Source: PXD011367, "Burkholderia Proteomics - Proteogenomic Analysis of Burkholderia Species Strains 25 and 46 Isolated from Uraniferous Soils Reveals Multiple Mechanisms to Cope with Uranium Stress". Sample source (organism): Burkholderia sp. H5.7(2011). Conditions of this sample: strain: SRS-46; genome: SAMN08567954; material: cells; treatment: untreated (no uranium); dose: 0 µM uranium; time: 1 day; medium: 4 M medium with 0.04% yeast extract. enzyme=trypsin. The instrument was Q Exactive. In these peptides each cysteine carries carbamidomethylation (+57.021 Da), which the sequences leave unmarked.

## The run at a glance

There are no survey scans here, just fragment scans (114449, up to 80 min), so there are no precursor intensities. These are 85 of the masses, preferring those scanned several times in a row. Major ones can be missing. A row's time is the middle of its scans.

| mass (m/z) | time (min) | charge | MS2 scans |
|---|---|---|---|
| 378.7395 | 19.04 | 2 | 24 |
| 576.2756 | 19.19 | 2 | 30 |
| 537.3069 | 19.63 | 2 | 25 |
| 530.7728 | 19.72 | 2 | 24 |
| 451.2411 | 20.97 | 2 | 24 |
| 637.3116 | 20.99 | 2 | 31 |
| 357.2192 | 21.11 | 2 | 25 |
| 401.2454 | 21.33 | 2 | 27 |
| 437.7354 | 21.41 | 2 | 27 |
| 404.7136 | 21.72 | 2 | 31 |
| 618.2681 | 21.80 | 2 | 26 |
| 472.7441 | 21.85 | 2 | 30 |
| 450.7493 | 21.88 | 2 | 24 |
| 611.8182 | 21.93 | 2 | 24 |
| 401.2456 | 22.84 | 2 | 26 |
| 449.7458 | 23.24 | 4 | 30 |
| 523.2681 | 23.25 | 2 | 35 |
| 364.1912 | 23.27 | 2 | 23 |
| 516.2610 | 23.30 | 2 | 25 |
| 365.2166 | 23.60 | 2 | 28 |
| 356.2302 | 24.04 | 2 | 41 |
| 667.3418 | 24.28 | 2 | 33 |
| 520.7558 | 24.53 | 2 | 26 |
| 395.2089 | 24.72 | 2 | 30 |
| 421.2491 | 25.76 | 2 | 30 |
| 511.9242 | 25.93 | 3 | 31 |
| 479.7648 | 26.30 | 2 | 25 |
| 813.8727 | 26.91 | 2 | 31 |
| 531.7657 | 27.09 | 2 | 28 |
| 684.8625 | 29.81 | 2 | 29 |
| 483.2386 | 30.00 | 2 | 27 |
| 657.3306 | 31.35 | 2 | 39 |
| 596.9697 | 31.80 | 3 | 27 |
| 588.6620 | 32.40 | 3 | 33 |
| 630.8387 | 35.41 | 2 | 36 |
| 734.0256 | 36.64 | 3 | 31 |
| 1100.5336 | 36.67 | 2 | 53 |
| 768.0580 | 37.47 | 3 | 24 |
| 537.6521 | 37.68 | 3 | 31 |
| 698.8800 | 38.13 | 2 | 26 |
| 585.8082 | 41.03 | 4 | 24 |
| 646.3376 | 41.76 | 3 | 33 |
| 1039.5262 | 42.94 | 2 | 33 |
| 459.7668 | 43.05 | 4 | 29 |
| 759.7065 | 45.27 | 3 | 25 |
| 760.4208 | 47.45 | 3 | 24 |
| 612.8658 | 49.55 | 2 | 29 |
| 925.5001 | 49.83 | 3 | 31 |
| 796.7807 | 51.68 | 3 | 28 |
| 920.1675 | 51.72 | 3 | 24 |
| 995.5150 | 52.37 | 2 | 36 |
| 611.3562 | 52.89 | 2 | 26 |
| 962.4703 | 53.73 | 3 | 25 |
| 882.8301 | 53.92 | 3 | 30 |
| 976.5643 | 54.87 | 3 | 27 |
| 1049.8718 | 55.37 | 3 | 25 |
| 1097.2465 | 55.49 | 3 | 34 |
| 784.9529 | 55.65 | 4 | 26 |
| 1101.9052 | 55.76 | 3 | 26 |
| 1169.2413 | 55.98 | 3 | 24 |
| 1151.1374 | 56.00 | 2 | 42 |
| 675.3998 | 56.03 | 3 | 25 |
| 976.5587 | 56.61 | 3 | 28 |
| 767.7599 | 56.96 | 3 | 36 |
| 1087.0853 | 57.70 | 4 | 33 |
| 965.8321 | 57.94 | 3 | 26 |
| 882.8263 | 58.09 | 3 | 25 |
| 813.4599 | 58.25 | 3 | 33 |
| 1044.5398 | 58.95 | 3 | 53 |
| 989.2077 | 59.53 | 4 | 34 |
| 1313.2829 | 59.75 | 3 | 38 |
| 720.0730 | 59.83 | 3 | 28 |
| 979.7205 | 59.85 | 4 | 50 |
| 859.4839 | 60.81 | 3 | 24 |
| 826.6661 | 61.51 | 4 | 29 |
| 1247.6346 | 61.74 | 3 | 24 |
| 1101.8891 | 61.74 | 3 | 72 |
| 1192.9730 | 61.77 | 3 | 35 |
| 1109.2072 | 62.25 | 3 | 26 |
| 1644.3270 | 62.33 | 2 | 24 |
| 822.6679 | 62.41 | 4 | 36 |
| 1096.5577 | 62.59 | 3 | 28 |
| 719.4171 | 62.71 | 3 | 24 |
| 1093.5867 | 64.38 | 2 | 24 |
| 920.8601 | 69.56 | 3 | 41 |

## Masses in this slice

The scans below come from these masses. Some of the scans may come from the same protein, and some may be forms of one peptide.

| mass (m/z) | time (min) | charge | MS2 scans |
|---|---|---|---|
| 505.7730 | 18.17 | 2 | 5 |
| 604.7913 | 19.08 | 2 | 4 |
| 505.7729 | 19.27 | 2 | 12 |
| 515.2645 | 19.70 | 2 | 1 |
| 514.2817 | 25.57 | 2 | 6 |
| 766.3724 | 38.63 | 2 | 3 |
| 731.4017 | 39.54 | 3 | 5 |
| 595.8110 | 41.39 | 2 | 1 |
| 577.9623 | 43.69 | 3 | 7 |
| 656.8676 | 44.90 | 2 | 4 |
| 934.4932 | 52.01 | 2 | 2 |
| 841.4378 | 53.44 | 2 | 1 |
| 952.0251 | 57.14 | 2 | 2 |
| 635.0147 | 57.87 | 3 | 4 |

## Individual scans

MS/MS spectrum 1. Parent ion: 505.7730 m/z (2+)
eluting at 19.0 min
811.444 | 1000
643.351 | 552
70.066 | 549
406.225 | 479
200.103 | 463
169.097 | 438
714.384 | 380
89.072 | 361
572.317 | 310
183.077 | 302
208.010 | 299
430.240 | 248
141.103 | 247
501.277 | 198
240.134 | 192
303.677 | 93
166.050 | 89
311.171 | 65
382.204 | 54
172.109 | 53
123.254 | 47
Best candidate: QAPAAPTAQR
Confidence in the match: 0.90
Annotation:
70.066: immonium P
141.103: int. AP-28
169.097: int. AP
172.109: a2
183.077: b2-17
200.103: b2
240.134: int. APA
311.171: int. APAA
406.225: y8^2+
572.317: y5
643.351: y6
714.384: y7
811.444: y8

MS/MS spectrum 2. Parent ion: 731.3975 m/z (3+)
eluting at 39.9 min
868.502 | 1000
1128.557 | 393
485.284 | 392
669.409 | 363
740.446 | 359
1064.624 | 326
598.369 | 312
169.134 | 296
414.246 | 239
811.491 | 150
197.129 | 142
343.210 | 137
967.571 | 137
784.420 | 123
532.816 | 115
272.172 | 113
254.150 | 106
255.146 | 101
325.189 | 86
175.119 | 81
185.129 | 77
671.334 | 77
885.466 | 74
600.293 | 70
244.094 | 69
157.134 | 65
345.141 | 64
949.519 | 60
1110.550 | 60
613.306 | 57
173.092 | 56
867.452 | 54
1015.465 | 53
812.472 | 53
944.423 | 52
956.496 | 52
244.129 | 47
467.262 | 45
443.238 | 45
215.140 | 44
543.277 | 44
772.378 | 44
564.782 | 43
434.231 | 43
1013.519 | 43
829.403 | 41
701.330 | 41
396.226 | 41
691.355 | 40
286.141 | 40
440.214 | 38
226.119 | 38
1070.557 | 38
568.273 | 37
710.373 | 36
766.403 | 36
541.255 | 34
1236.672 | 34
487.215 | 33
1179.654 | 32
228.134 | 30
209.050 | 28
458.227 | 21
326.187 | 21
Best candidate: LADKDGALTAGDPVGAAALAAAPR
Confidence in the match: 0.99
Annotation:
157.134: a2
169.134: int. PV-28
173.092: int. TA
175.119: y1
185.129: b2
197.129: int. PV
215.140: int. LT
228.134: int. VGA
244.094: int. DGA
244.129: int. DK
254.150: int. PVG
255.146: y2-17
272.172: y2
325.189: int. PVGA
326.187: y3-17
343.210: y3
345.141: int. TAGD
396.226: int. PVGAA
414.246: y4
434.231: b9-18^2+
443.238: b9^2+
467.262: int. PVGAAA
485.284: y5
532.816: y12^2+
543.277: b5
564.782: b12^2+
598.369: y6
600.293: b6
613.306: b13^2+
669.409: y7
671.334: b7
691.355: b15^2+
740.446: y8
766.403: b8-18
784.420: b8
867.452: b9-18
868.502: y10
885.466: b9
956.496: b10
967.571: y11
1013.519: b11
1064.624: y12
1110.550: b12-18
1128.557: b12
1179.654: y13
1236.672: y14

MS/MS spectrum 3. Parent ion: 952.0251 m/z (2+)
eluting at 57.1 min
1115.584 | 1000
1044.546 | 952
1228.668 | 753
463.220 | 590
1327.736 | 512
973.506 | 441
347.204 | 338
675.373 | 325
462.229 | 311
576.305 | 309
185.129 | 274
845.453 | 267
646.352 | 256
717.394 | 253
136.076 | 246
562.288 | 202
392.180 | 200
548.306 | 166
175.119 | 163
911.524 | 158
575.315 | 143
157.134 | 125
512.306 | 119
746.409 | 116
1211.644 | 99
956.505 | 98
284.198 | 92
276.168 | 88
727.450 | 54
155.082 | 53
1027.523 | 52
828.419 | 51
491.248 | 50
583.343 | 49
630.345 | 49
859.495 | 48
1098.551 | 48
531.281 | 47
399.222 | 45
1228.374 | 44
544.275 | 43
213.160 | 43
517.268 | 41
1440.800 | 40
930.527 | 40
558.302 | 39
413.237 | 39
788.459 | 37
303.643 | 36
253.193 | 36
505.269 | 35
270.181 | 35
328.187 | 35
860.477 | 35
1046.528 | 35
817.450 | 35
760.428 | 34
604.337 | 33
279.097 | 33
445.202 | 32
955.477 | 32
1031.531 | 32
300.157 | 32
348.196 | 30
Best candidate: ALYDIVLAAQQAAIDATR
Confidence in the match: 0.99
Annotation:
136.076: immonium Y
157.134: a2
175.119: y1
185.129: b2
213.160: int. IV
276.168: y2
279.097: int. YD
284.198: int. VLA
300.157: int. AID
328.187: int. DIV
347.204: y3
348.196: b3
392.180: int. LYD
462.229: y4
463.220: b4
491.248: int. YDIV
505.269: int. LYDI
548.306: a5
558.302: y11^2+
575.315: y5
576.305: b5
646.352: y6
675.373: b6
717.394: y7
788.459: b7
828.419: y8-17
845.453: y8
859.495: b8
930.527: b9
973.506: y9
1027.523: y10-17
1044.546: y10
1098.551: y11-17
1115.584: y11
1211.644: y12-17
1228.668: y12
1327.736: y13

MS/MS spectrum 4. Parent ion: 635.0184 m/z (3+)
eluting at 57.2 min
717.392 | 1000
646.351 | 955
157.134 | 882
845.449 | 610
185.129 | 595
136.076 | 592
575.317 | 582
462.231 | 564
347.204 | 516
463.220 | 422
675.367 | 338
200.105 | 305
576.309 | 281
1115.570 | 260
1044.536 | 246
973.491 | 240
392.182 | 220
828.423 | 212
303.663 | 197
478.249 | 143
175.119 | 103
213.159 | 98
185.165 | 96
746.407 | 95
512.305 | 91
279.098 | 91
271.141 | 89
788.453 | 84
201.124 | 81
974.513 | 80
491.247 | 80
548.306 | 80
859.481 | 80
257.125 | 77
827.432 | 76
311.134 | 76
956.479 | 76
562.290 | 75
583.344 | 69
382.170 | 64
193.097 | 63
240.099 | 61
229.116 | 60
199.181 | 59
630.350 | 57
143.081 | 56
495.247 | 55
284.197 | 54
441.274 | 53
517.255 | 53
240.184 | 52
The same neutral mass as scan 3, in a different charge state and at about the same time. Recurring here: that scan's y4, y5, y6, y7, y8, y9, y10 and y11.
Best candidate: ALYDIVLAAQQAAIDATR
Confidence in the match: 0.99
Annotation:
136.076: immonium Y
143.081: int. AA
157.134: a2
175.119: y1
185.129: b2
185.165: int. IV-28
200.105: int. AQ
201.124: int. DI-28
213.159: int. IV
229.116: int. DI
257.125: int. QQ
271.141: int. AAQ
279.098: int. YD
284.197: int. VLA
347.204: y3
392.182: int. LYD
441.274: int. DIVL
462.231: y4
463.220: b4
478.249: y9-18^2+
491.247: int. YDIV
548.306: a5
575.317: y5
576.309: b5
646.351: y6
675.367: b6
717.392: y7
788.453: b7
827.432: y8-18
828.423: y8-17
845.449: y8
859.481: b8
956.479: y9-17
973.491: y9
1044.536: y10
1115.570: y11

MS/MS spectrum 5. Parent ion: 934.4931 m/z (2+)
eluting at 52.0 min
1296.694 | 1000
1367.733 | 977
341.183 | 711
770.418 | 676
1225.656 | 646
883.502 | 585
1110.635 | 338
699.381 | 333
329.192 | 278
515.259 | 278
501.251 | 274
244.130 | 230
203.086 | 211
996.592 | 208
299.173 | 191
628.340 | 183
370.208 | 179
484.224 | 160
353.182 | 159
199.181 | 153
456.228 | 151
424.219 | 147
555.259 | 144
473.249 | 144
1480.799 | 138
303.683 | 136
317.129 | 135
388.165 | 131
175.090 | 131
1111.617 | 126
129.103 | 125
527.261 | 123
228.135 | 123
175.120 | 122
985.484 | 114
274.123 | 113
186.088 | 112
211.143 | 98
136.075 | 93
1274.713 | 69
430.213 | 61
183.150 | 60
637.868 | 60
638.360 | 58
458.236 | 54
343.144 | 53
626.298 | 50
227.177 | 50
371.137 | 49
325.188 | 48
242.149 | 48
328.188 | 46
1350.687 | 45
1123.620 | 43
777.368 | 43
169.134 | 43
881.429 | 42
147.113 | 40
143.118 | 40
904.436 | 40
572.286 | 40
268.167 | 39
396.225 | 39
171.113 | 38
Best candidate: AMANLAADNLIAALGEGPR
Confidence in the match: 0.99
Annotation:
143.118: int. LG-28
171.113: int. LG
175.090: a2
175.120: y1
186.088: int. AN
199.181: int. LI-28
203.086: b2
227.177: int. LI
228.135: int. NL
242.149: int. ALG
274.123: b3
299.173: int. ANL
317.129: int. MAN
329.192: y3
370.208: int. ANLA
371.137: b4-17
388.165: b4
430.213: int. MANL
458.236: y4
484.224: b5-17
501.251: b5
515.259: y5
555.259: b6-17
572.286: b6
626.298: b7-17
628.340: y6
699.381: y7
770.418: y8
883.502: y9
985.484: b10
996.592: y10
1110.635: y11
1225.656: y12
1296.694: y13
1367.733: y14

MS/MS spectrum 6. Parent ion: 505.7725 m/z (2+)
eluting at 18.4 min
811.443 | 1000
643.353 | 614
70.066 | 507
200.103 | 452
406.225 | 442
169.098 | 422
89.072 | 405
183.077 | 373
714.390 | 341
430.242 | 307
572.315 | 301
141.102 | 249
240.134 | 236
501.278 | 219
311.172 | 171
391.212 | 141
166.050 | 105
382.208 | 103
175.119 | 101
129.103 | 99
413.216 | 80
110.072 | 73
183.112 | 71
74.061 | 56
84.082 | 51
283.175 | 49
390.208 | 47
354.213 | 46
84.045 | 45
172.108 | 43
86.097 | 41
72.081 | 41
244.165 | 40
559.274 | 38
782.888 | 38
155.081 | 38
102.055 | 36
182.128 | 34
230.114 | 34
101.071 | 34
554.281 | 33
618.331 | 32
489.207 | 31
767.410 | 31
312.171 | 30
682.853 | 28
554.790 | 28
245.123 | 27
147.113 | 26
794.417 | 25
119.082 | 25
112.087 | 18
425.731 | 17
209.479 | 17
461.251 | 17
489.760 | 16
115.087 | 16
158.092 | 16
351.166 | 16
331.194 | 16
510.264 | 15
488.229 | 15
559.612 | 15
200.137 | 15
Same precursor as scan 1. Shared peaks include scan 1's b2, y5, y6, y7, y8 and y8^2+.
Best candidate: QAPAAPTAQR
Confidence in the match: 0.95
Annotation:
70.066: immonium P
74.061: immonium T
84.045: immonium Q-17
101.071: a1
112.087: immonium R-17
141.102: int. AP-28
158.092: y1-17
169.098: int. AP
172.108: a2
175.119: y1
183.077: b2-17
200.103: b2
240.134: int. APA
311.172: int. APAA
351.166: b4-17
406.225: y8^2+
572.315: y5
643.353: y6
714.390: y7
794.417: y8-17
811.443: y8

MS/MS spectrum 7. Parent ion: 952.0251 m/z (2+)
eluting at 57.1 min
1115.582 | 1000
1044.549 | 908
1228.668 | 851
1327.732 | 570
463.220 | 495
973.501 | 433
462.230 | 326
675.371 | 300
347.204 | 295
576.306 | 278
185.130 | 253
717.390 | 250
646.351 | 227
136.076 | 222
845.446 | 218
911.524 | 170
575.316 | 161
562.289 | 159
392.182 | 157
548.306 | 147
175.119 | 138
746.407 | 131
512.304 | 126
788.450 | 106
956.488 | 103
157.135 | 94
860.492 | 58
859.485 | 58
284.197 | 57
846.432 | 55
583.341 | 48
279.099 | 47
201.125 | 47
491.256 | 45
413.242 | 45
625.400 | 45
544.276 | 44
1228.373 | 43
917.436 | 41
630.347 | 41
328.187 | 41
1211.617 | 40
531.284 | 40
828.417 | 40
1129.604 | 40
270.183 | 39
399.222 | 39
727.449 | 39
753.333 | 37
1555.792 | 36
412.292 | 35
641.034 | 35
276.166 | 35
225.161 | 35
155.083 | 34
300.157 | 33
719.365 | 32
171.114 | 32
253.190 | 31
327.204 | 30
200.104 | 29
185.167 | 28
The same precursor as scan 3 and at about the same time. The peaks in common include that scan's y6, y7, y8, y9, y10, y11, y12 and y13.
Best candidate: ALYDIVLAAQQAAIDATR
Confidence in the match: 0.99
Annotation:
136.076: immonium Y
157.135: a2
175.119: y1
185.130: b2
200.104: int. AQ
276.166: y2
279.099: int. YD
284.197: int. VLA
300.157: int. AID
328.187: int. DIV
347.204: y3
392.182: int. LYD
462.230: y4
463.220: b4
548.306: a5
575.316: y5
576.306: b5
646.351: y6
675.371: b6
717.390: y7
788.450: b7
828.417: y8-17
845.446: y8
859.485: b8
860.492: b8 iso1
956.488: y9-17
973.501: y9
1044.549: y10
1115.582: y11
1228.668: y12
1327.732: y13

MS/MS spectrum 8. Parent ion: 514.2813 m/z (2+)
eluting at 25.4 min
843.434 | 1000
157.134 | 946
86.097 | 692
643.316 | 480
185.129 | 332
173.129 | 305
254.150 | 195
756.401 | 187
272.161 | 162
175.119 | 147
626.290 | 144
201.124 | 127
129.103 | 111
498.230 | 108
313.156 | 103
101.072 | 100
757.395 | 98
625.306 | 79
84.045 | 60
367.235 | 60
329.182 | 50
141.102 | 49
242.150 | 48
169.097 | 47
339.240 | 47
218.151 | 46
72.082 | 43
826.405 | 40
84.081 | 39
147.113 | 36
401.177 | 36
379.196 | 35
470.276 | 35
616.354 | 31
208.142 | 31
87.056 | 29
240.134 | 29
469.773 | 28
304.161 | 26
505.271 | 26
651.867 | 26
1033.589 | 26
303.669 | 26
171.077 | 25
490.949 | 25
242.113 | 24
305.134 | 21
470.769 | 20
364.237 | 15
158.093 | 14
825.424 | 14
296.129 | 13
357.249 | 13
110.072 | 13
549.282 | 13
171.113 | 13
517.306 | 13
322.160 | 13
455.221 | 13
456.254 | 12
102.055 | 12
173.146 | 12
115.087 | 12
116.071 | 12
Best candidate: AISIQPNER
Confidence in the match: 0.99
Annotation:
84.045: immonium E-18
86.097: immonium L/I
87.056: immonium N
101.072: immonium Q
102.055: immonium E
157.134: a2
158.093: y1-17
173.129: int. IS-28
175.119: y1
185.129: b2
201.124: int. IS
242.150: int. IQ
254.150: b3-18
272.161: b3
304.161: y2
313.156: y5-18^2+
322.160: y5^2+
329.182: int. SIQ
367.235: b4-18
401.177: y3-17
498.230: y4-17
505.271: p-18^2+
625.306: y5-18
626.290: y5-17
643.316: y5
756.401: y6
825.424: y7-18
826.405: y7-17
843.434: y7

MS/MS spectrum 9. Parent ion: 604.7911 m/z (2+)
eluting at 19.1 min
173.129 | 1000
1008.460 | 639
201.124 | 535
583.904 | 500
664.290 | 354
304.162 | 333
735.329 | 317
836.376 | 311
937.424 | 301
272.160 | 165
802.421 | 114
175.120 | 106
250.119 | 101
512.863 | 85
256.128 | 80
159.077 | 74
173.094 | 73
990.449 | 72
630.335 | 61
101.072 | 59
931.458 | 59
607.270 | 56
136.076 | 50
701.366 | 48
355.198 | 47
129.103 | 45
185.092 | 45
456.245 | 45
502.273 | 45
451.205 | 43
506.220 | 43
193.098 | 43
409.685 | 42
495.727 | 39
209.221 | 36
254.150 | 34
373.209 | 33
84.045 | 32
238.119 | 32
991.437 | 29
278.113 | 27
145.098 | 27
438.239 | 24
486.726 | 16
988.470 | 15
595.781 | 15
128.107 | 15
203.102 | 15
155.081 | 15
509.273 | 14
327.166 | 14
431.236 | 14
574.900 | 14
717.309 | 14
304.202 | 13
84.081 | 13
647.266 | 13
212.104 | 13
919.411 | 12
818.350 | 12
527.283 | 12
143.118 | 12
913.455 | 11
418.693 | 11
Best candidate: TVATTAGTSDER
Confidence in the match: 0.99
Annotation:
84.045: immonium E-18
145.098: int. AT-28
155.081: int. AT-18
159.077: int. GT
173.094: int. AT
173.129: a2
175.120: y1
185.092: int. TT-18
201.124: b2
203.102: int. TT
254.150: b3-18
272.160: b3
304.162: y2
355.198: b4-18
373.209: b4
409.685: y8-18^2+
418.693: y8^2+
456.245: b5-18
495.727: y10-18^2+
506.220: y4
527.283: b6-18
595.781: p-18^2+
607.270: y5
647.266: y6-17
664.290: y6
735.329: y7
836.376: y8
919.411: y9-18
937.424: y9
990.449: y10-18
991.437: y10-17
1008.460: y10

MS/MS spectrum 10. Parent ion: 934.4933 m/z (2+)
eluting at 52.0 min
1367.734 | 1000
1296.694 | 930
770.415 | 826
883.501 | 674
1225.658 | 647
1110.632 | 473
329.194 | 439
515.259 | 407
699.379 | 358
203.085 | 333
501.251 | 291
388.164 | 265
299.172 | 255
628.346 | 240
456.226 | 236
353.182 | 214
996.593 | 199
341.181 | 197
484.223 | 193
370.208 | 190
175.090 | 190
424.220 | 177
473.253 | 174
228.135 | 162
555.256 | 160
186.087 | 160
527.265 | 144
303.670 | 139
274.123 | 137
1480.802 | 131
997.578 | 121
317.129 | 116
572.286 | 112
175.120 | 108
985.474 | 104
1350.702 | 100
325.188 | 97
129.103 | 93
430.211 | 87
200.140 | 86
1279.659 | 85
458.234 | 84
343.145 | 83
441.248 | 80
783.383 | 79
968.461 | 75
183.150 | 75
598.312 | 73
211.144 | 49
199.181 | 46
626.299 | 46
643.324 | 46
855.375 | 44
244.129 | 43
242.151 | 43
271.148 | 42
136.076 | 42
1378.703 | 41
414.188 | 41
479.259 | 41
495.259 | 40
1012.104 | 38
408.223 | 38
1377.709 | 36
The same precursor as scan 5 and at about the same time. Shared peaks include that scan's y7, y8, y9, y10, y11, y12, y13 and y14.
Best candidate: AMANLAADNLIAALGEGPR
Confidence in the match: 0.99
Annotation:
175.090: a2
175.120: y1
186.087: int. AN
200.140: int. NL-28
203.085: b2
228.135: int. NL
242.151: int. ALG
274.123: b3
299.172: int. ANL
317.129: int. MAN
329.194: y3
370.208: int. ANLA
388.164: b4
430.211: int. MANL
458.234: y4
473.253: a5
484.223: b5-17
501.251: b5
515.259: y5
555.256: b6-17
572.286: b6
626.299: b7-17
628.346: y6
643.324: b7
699.379: y7
770.415: y8
855.375: b9-17
883.501: y9
968.461: b10-17
985.474: b10
996.593: y10
1110.632: y11
1225.658: y12
1279.659: y13-17
1296.694: y13
1350.702: y14-17
1367.734: y14
1480.802: y15

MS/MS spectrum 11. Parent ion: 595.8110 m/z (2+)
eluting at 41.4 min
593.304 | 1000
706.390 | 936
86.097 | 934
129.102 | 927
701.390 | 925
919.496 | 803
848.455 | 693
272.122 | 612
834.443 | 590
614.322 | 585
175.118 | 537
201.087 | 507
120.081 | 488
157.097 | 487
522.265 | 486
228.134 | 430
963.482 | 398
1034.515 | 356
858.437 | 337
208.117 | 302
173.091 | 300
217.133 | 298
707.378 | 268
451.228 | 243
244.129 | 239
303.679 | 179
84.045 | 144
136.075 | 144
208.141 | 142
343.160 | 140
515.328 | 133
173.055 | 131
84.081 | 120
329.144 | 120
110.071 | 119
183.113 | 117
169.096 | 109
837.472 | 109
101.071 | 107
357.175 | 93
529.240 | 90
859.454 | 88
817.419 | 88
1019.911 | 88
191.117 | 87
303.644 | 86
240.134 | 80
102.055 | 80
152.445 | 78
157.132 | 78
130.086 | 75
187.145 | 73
Best candidate: GVAEQLAAFER
Confidence in the match: 0.99
Annotation:
84.045: immonium E-18
86.097: immonium L/I
101.071: immonium Q
102.055: immonium E
120.081: immonium F
129.102: a2
157.097: b2
173.091: int. AE-28
175.118: y1
201.087: int. AE
228.134: b3
329.144: int. AEQ
357.175: b4
451.228: y3
522.265: y4
593.304: y5
706.390: y6
817.419: y7-17
834.443: y7
963.482: y8
1034.515: y9

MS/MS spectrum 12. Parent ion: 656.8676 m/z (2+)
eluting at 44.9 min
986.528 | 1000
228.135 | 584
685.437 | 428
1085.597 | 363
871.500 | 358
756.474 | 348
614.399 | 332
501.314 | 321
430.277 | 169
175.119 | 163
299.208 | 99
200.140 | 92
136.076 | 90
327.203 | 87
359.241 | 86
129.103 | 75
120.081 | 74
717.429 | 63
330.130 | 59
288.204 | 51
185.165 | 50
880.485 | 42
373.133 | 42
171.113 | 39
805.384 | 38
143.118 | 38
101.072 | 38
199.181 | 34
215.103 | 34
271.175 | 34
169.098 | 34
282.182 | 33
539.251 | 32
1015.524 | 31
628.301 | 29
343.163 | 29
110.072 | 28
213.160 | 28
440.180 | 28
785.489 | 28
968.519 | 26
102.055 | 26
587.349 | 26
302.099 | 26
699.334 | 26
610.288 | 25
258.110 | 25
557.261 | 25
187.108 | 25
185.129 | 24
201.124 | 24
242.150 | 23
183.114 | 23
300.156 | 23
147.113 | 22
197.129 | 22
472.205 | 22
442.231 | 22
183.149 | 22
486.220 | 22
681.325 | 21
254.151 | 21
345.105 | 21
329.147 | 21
Best candidate: GGIVDDAALAAALR
Confidence in the match: 0.99
Annotation:
143.118: int. GI-28
171.113: int. GI
175.119: y1
185.129: int. AL
185.165: int. IV-28
187.108: int. VD-28
200.140: a3
213.160: int. IV
215.103: int. VD
228.135: b3
258.110: int. DAA
271.175: y2-17
288.204: y2
299.208: a4
302.099: int. DDA
327.203: b4
330.130: int. VDD
359.241: y3
430.277: y4
442.231: b5
501.314: y5
539.251: b6-18
557.261: b6
610.288: b7-18
614.399: y6
681.325: b8-18
685.437: y7
699.334: b8
756.474: y8
871.500: y9
968.519: y10-18
986.528: y10
1085.597: y11

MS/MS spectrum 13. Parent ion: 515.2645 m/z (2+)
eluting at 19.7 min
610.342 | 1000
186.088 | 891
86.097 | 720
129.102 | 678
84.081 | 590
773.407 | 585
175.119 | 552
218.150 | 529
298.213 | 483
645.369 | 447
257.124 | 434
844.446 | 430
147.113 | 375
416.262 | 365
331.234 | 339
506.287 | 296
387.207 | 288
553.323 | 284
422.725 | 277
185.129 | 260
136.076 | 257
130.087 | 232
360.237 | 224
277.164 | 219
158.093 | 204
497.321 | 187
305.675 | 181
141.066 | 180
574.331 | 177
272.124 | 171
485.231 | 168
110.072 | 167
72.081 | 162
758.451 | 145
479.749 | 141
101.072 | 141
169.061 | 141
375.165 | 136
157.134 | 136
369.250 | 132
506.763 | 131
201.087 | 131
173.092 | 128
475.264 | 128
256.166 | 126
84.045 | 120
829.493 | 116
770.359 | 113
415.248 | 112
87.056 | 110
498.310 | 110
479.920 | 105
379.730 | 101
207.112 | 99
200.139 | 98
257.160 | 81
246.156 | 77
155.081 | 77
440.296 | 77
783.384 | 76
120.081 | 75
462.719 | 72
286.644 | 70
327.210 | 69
Best candidate: ANAYGHGLAR
Confidence in the match: 0.99
Annotation:
86.097: immonium L/I
87.056: immonium N
110.072: immonium H
136.076: immonium Y
157.134: int. LA-28
158.093: a2
169.061: b2-17
175.119: y1
185.129: int. LA
186.088: b2
246.156: y2
257.124: b3
277.164: y5^2+
305.675: y6^2+
387.207: y7^2+
416.262: y4
422.725: y8^2+
479.749: y9^2+
553.323: y5
610.342: y6
773.407: y7
844.446: y8

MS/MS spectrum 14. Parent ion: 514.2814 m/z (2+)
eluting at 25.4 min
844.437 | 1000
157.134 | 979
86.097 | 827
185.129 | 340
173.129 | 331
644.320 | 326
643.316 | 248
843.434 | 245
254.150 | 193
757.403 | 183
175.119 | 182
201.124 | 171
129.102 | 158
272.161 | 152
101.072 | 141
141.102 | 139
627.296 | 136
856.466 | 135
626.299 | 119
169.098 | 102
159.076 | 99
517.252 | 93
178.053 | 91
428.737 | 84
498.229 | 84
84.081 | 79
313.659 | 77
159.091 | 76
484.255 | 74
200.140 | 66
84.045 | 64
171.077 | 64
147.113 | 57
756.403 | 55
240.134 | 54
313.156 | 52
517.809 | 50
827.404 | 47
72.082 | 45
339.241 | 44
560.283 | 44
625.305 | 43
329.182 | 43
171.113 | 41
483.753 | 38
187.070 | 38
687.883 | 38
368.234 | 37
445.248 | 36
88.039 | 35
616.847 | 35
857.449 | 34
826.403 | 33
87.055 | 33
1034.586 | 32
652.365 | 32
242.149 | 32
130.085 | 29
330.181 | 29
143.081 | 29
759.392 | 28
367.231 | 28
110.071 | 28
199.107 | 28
The same precursor as scan 8 and at about the same time. Recurring here: that scan's b2, b3, y1, y5, y6 and y7.
Best candidate: AISIQPNER
Confidence in the match: 0.98
Annotation:
84.045: immonium E-18
86.097: immonium L/I
87.055: immonium N
101.072: immonium Q
157.134: a2
173.129: int. IS-28
175.119: y1
185.129: b2
201.124: int. IS
242.149: int. IQ
254.150: b3-18
272.161: b3
313.156: y5-18^2+
329.182: int. SIQ
367.231: b4-18
498.229: y4-17
625.305: y5-18
643.316: y5
756.403: y6
826.403: y7-17
843.434: y7

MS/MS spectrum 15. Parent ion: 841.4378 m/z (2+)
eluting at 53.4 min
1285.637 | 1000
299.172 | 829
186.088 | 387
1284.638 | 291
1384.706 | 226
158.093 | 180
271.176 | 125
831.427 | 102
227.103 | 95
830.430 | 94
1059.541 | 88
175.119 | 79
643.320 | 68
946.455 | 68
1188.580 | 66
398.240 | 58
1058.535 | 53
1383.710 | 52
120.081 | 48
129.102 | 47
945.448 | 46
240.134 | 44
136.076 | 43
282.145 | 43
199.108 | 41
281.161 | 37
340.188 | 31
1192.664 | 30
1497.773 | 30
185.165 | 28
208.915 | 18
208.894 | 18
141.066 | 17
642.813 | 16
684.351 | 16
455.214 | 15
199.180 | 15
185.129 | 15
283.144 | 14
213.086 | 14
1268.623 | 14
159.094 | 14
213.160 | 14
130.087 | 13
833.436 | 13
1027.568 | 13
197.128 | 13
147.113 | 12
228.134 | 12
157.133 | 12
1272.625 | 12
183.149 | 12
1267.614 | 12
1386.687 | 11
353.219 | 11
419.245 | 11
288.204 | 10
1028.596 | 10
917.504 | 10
Best candidate: NAIVPELDFTYMIR
Confidence in the match: 0.99
Annotation:
120.081: immonium F
136.076: immonium Y
157.133: int. AI-28
158.093: a2
159.094: a2 iso1
175.119: y1
185.129: int. AI
185.165: int. IV-28
186.088: b2
197.128: int. VP
199.108: int. PE-28
213.160: int. IV
227.103: int. PE
271.176: a3
281.161: b3-18
282.145: b3-17
288.204: y2
299.172: b3
340.188: int. PEL
398.240: b4
419.245: y3
455.214: int. PELD
642.813: y10^2+
830.430: y6
945.448: y7
1058.535: y8
1267.614: y10-17
1268.623: y10-17 iso1
1284.638: y10
1383.710: y11

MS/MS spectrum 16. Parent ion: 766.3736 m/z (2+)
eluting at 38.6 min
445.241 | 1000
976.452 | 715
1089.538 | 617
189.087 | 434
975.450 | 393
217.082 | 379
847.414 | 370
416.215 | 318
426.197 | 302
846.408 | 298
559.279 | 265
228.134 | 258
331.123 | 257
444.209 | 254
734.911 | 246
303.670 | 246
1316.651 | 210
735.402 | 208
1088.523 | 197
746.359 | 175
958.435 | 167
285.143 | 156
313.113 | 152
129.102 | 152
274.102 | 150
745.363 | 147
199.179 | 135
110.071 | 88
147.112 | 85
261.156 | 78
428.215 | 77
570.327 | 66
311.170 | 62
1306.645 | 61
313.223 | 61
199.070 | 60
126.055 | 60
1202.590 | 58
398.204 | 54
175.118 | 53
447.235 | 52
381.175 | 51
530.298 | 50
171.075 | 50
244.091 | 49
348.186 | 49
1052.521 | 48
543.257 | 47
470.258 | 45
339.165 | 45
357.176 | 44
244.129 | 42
Best candidate: unassigned

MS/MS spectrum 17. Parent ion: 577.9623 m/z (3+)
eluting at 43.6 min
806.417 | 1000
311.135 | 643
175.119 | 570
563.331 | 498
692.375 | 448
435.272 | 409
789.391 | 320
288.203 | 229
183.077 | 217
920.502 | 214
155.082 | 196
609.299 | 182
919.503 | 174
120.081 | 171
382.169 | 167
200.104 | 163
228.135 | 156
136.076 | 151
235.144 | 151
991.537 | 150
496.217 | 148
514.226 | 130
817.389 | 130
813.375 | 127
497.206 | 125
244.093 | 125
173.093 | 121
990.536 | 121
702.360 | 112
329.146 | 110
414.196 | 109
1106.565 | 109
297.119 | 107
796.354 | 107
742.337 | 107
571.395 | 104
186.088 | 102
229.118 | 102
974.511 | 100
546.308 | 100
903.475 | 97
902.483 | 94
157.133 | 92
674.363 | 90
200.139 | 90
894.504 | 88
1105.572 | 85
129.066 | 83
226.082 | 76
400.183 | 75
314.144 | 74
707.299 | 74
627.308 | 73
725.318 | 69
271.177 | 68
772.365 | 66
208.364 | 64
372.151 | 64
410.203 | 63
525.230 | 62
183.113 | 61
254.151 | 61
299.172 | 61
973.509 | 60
Best candidate: no confident match

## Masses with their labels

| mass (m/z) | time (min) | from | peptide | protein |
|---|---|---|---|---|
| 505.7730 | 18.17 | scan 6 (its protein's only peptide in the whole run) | QAPAAPTAQR | LysE family transporter (A0A8I1AWR9) (rests on one peptide) |
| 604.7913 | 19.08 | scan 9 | TVATTAGTSDER | ABC transporter (A0A1B4PZW9) |
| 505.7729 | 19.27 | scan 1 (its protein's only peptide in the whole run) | QAPAAPTAQR | LysE family transporter (A0A8I1AWR9) (rests on one peptide) |
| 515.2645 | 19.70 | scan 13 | ANAYGHGLAR | Alanine racemase (A0A124RD16) |
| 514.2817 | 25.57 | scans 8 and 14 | AISIQPNER | OmpW family protein (A0A104NT14) |
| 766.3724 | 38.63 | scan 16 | unassigned | - |
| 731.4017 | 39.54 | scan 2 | LADKDGALTAGDPVGAAALAAAPR | D-glycerate dehydrogenase (A0A2S8I249) |
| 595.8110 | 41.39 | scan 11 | GVAEQLAAFER | Alanine racemase (A0A124RD16) |
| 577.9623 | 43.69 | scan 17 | unassigned | - |
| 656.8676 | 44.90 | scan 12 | GGIVDDAALAAALR | D-glycerate dehydrogenase (A0A2S8I249) |
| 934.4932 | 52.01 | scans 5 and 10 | AMANLAADNLIAALGEGPR | D-glycerate dehydrogenase (A0A2S8I249) |
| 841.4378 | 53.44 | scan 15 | NAIVPELDFTYMIR | OmpW family protein (A0A104NT14) |
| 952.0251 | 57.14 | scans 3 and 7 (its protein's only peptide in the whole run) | ALYDIVLAAQQAAIDATR | Xaa-Pro aminopeptidase (A0A2S8J483) (rests on one peptide) |
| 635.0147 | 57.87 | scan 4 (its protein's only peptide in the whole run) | ALYDIVLAAQQAAIDATR | Xaa-Pro aminopeptidase (A0A2S8J483) (rests on one peptide) |

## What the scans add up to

- Scans 2, 5, 10 and 12: 3 peptides of D-glycerate dehydrogenase (C5615_35660, A0A2S8I249, Burkholderia cepacia). These scans cover residues 41-64, 236-249 and 293-311 of its 329 residues.
- Scans 8, 14 and 15: 2 peptides of OmpW family protein (WJ33_10335, A0A104NT14, Burkholderia ubonensis). These scans cover residues 45-53 and 67-80 of its 213 residues.
- Scans 11 and 13: 2 peptides of Alanine racemase (WJ33_18590, A0A124RD16, Burkholderia ubonensis). These scans cover residues 36-45 and 168-178 of its 356 residues.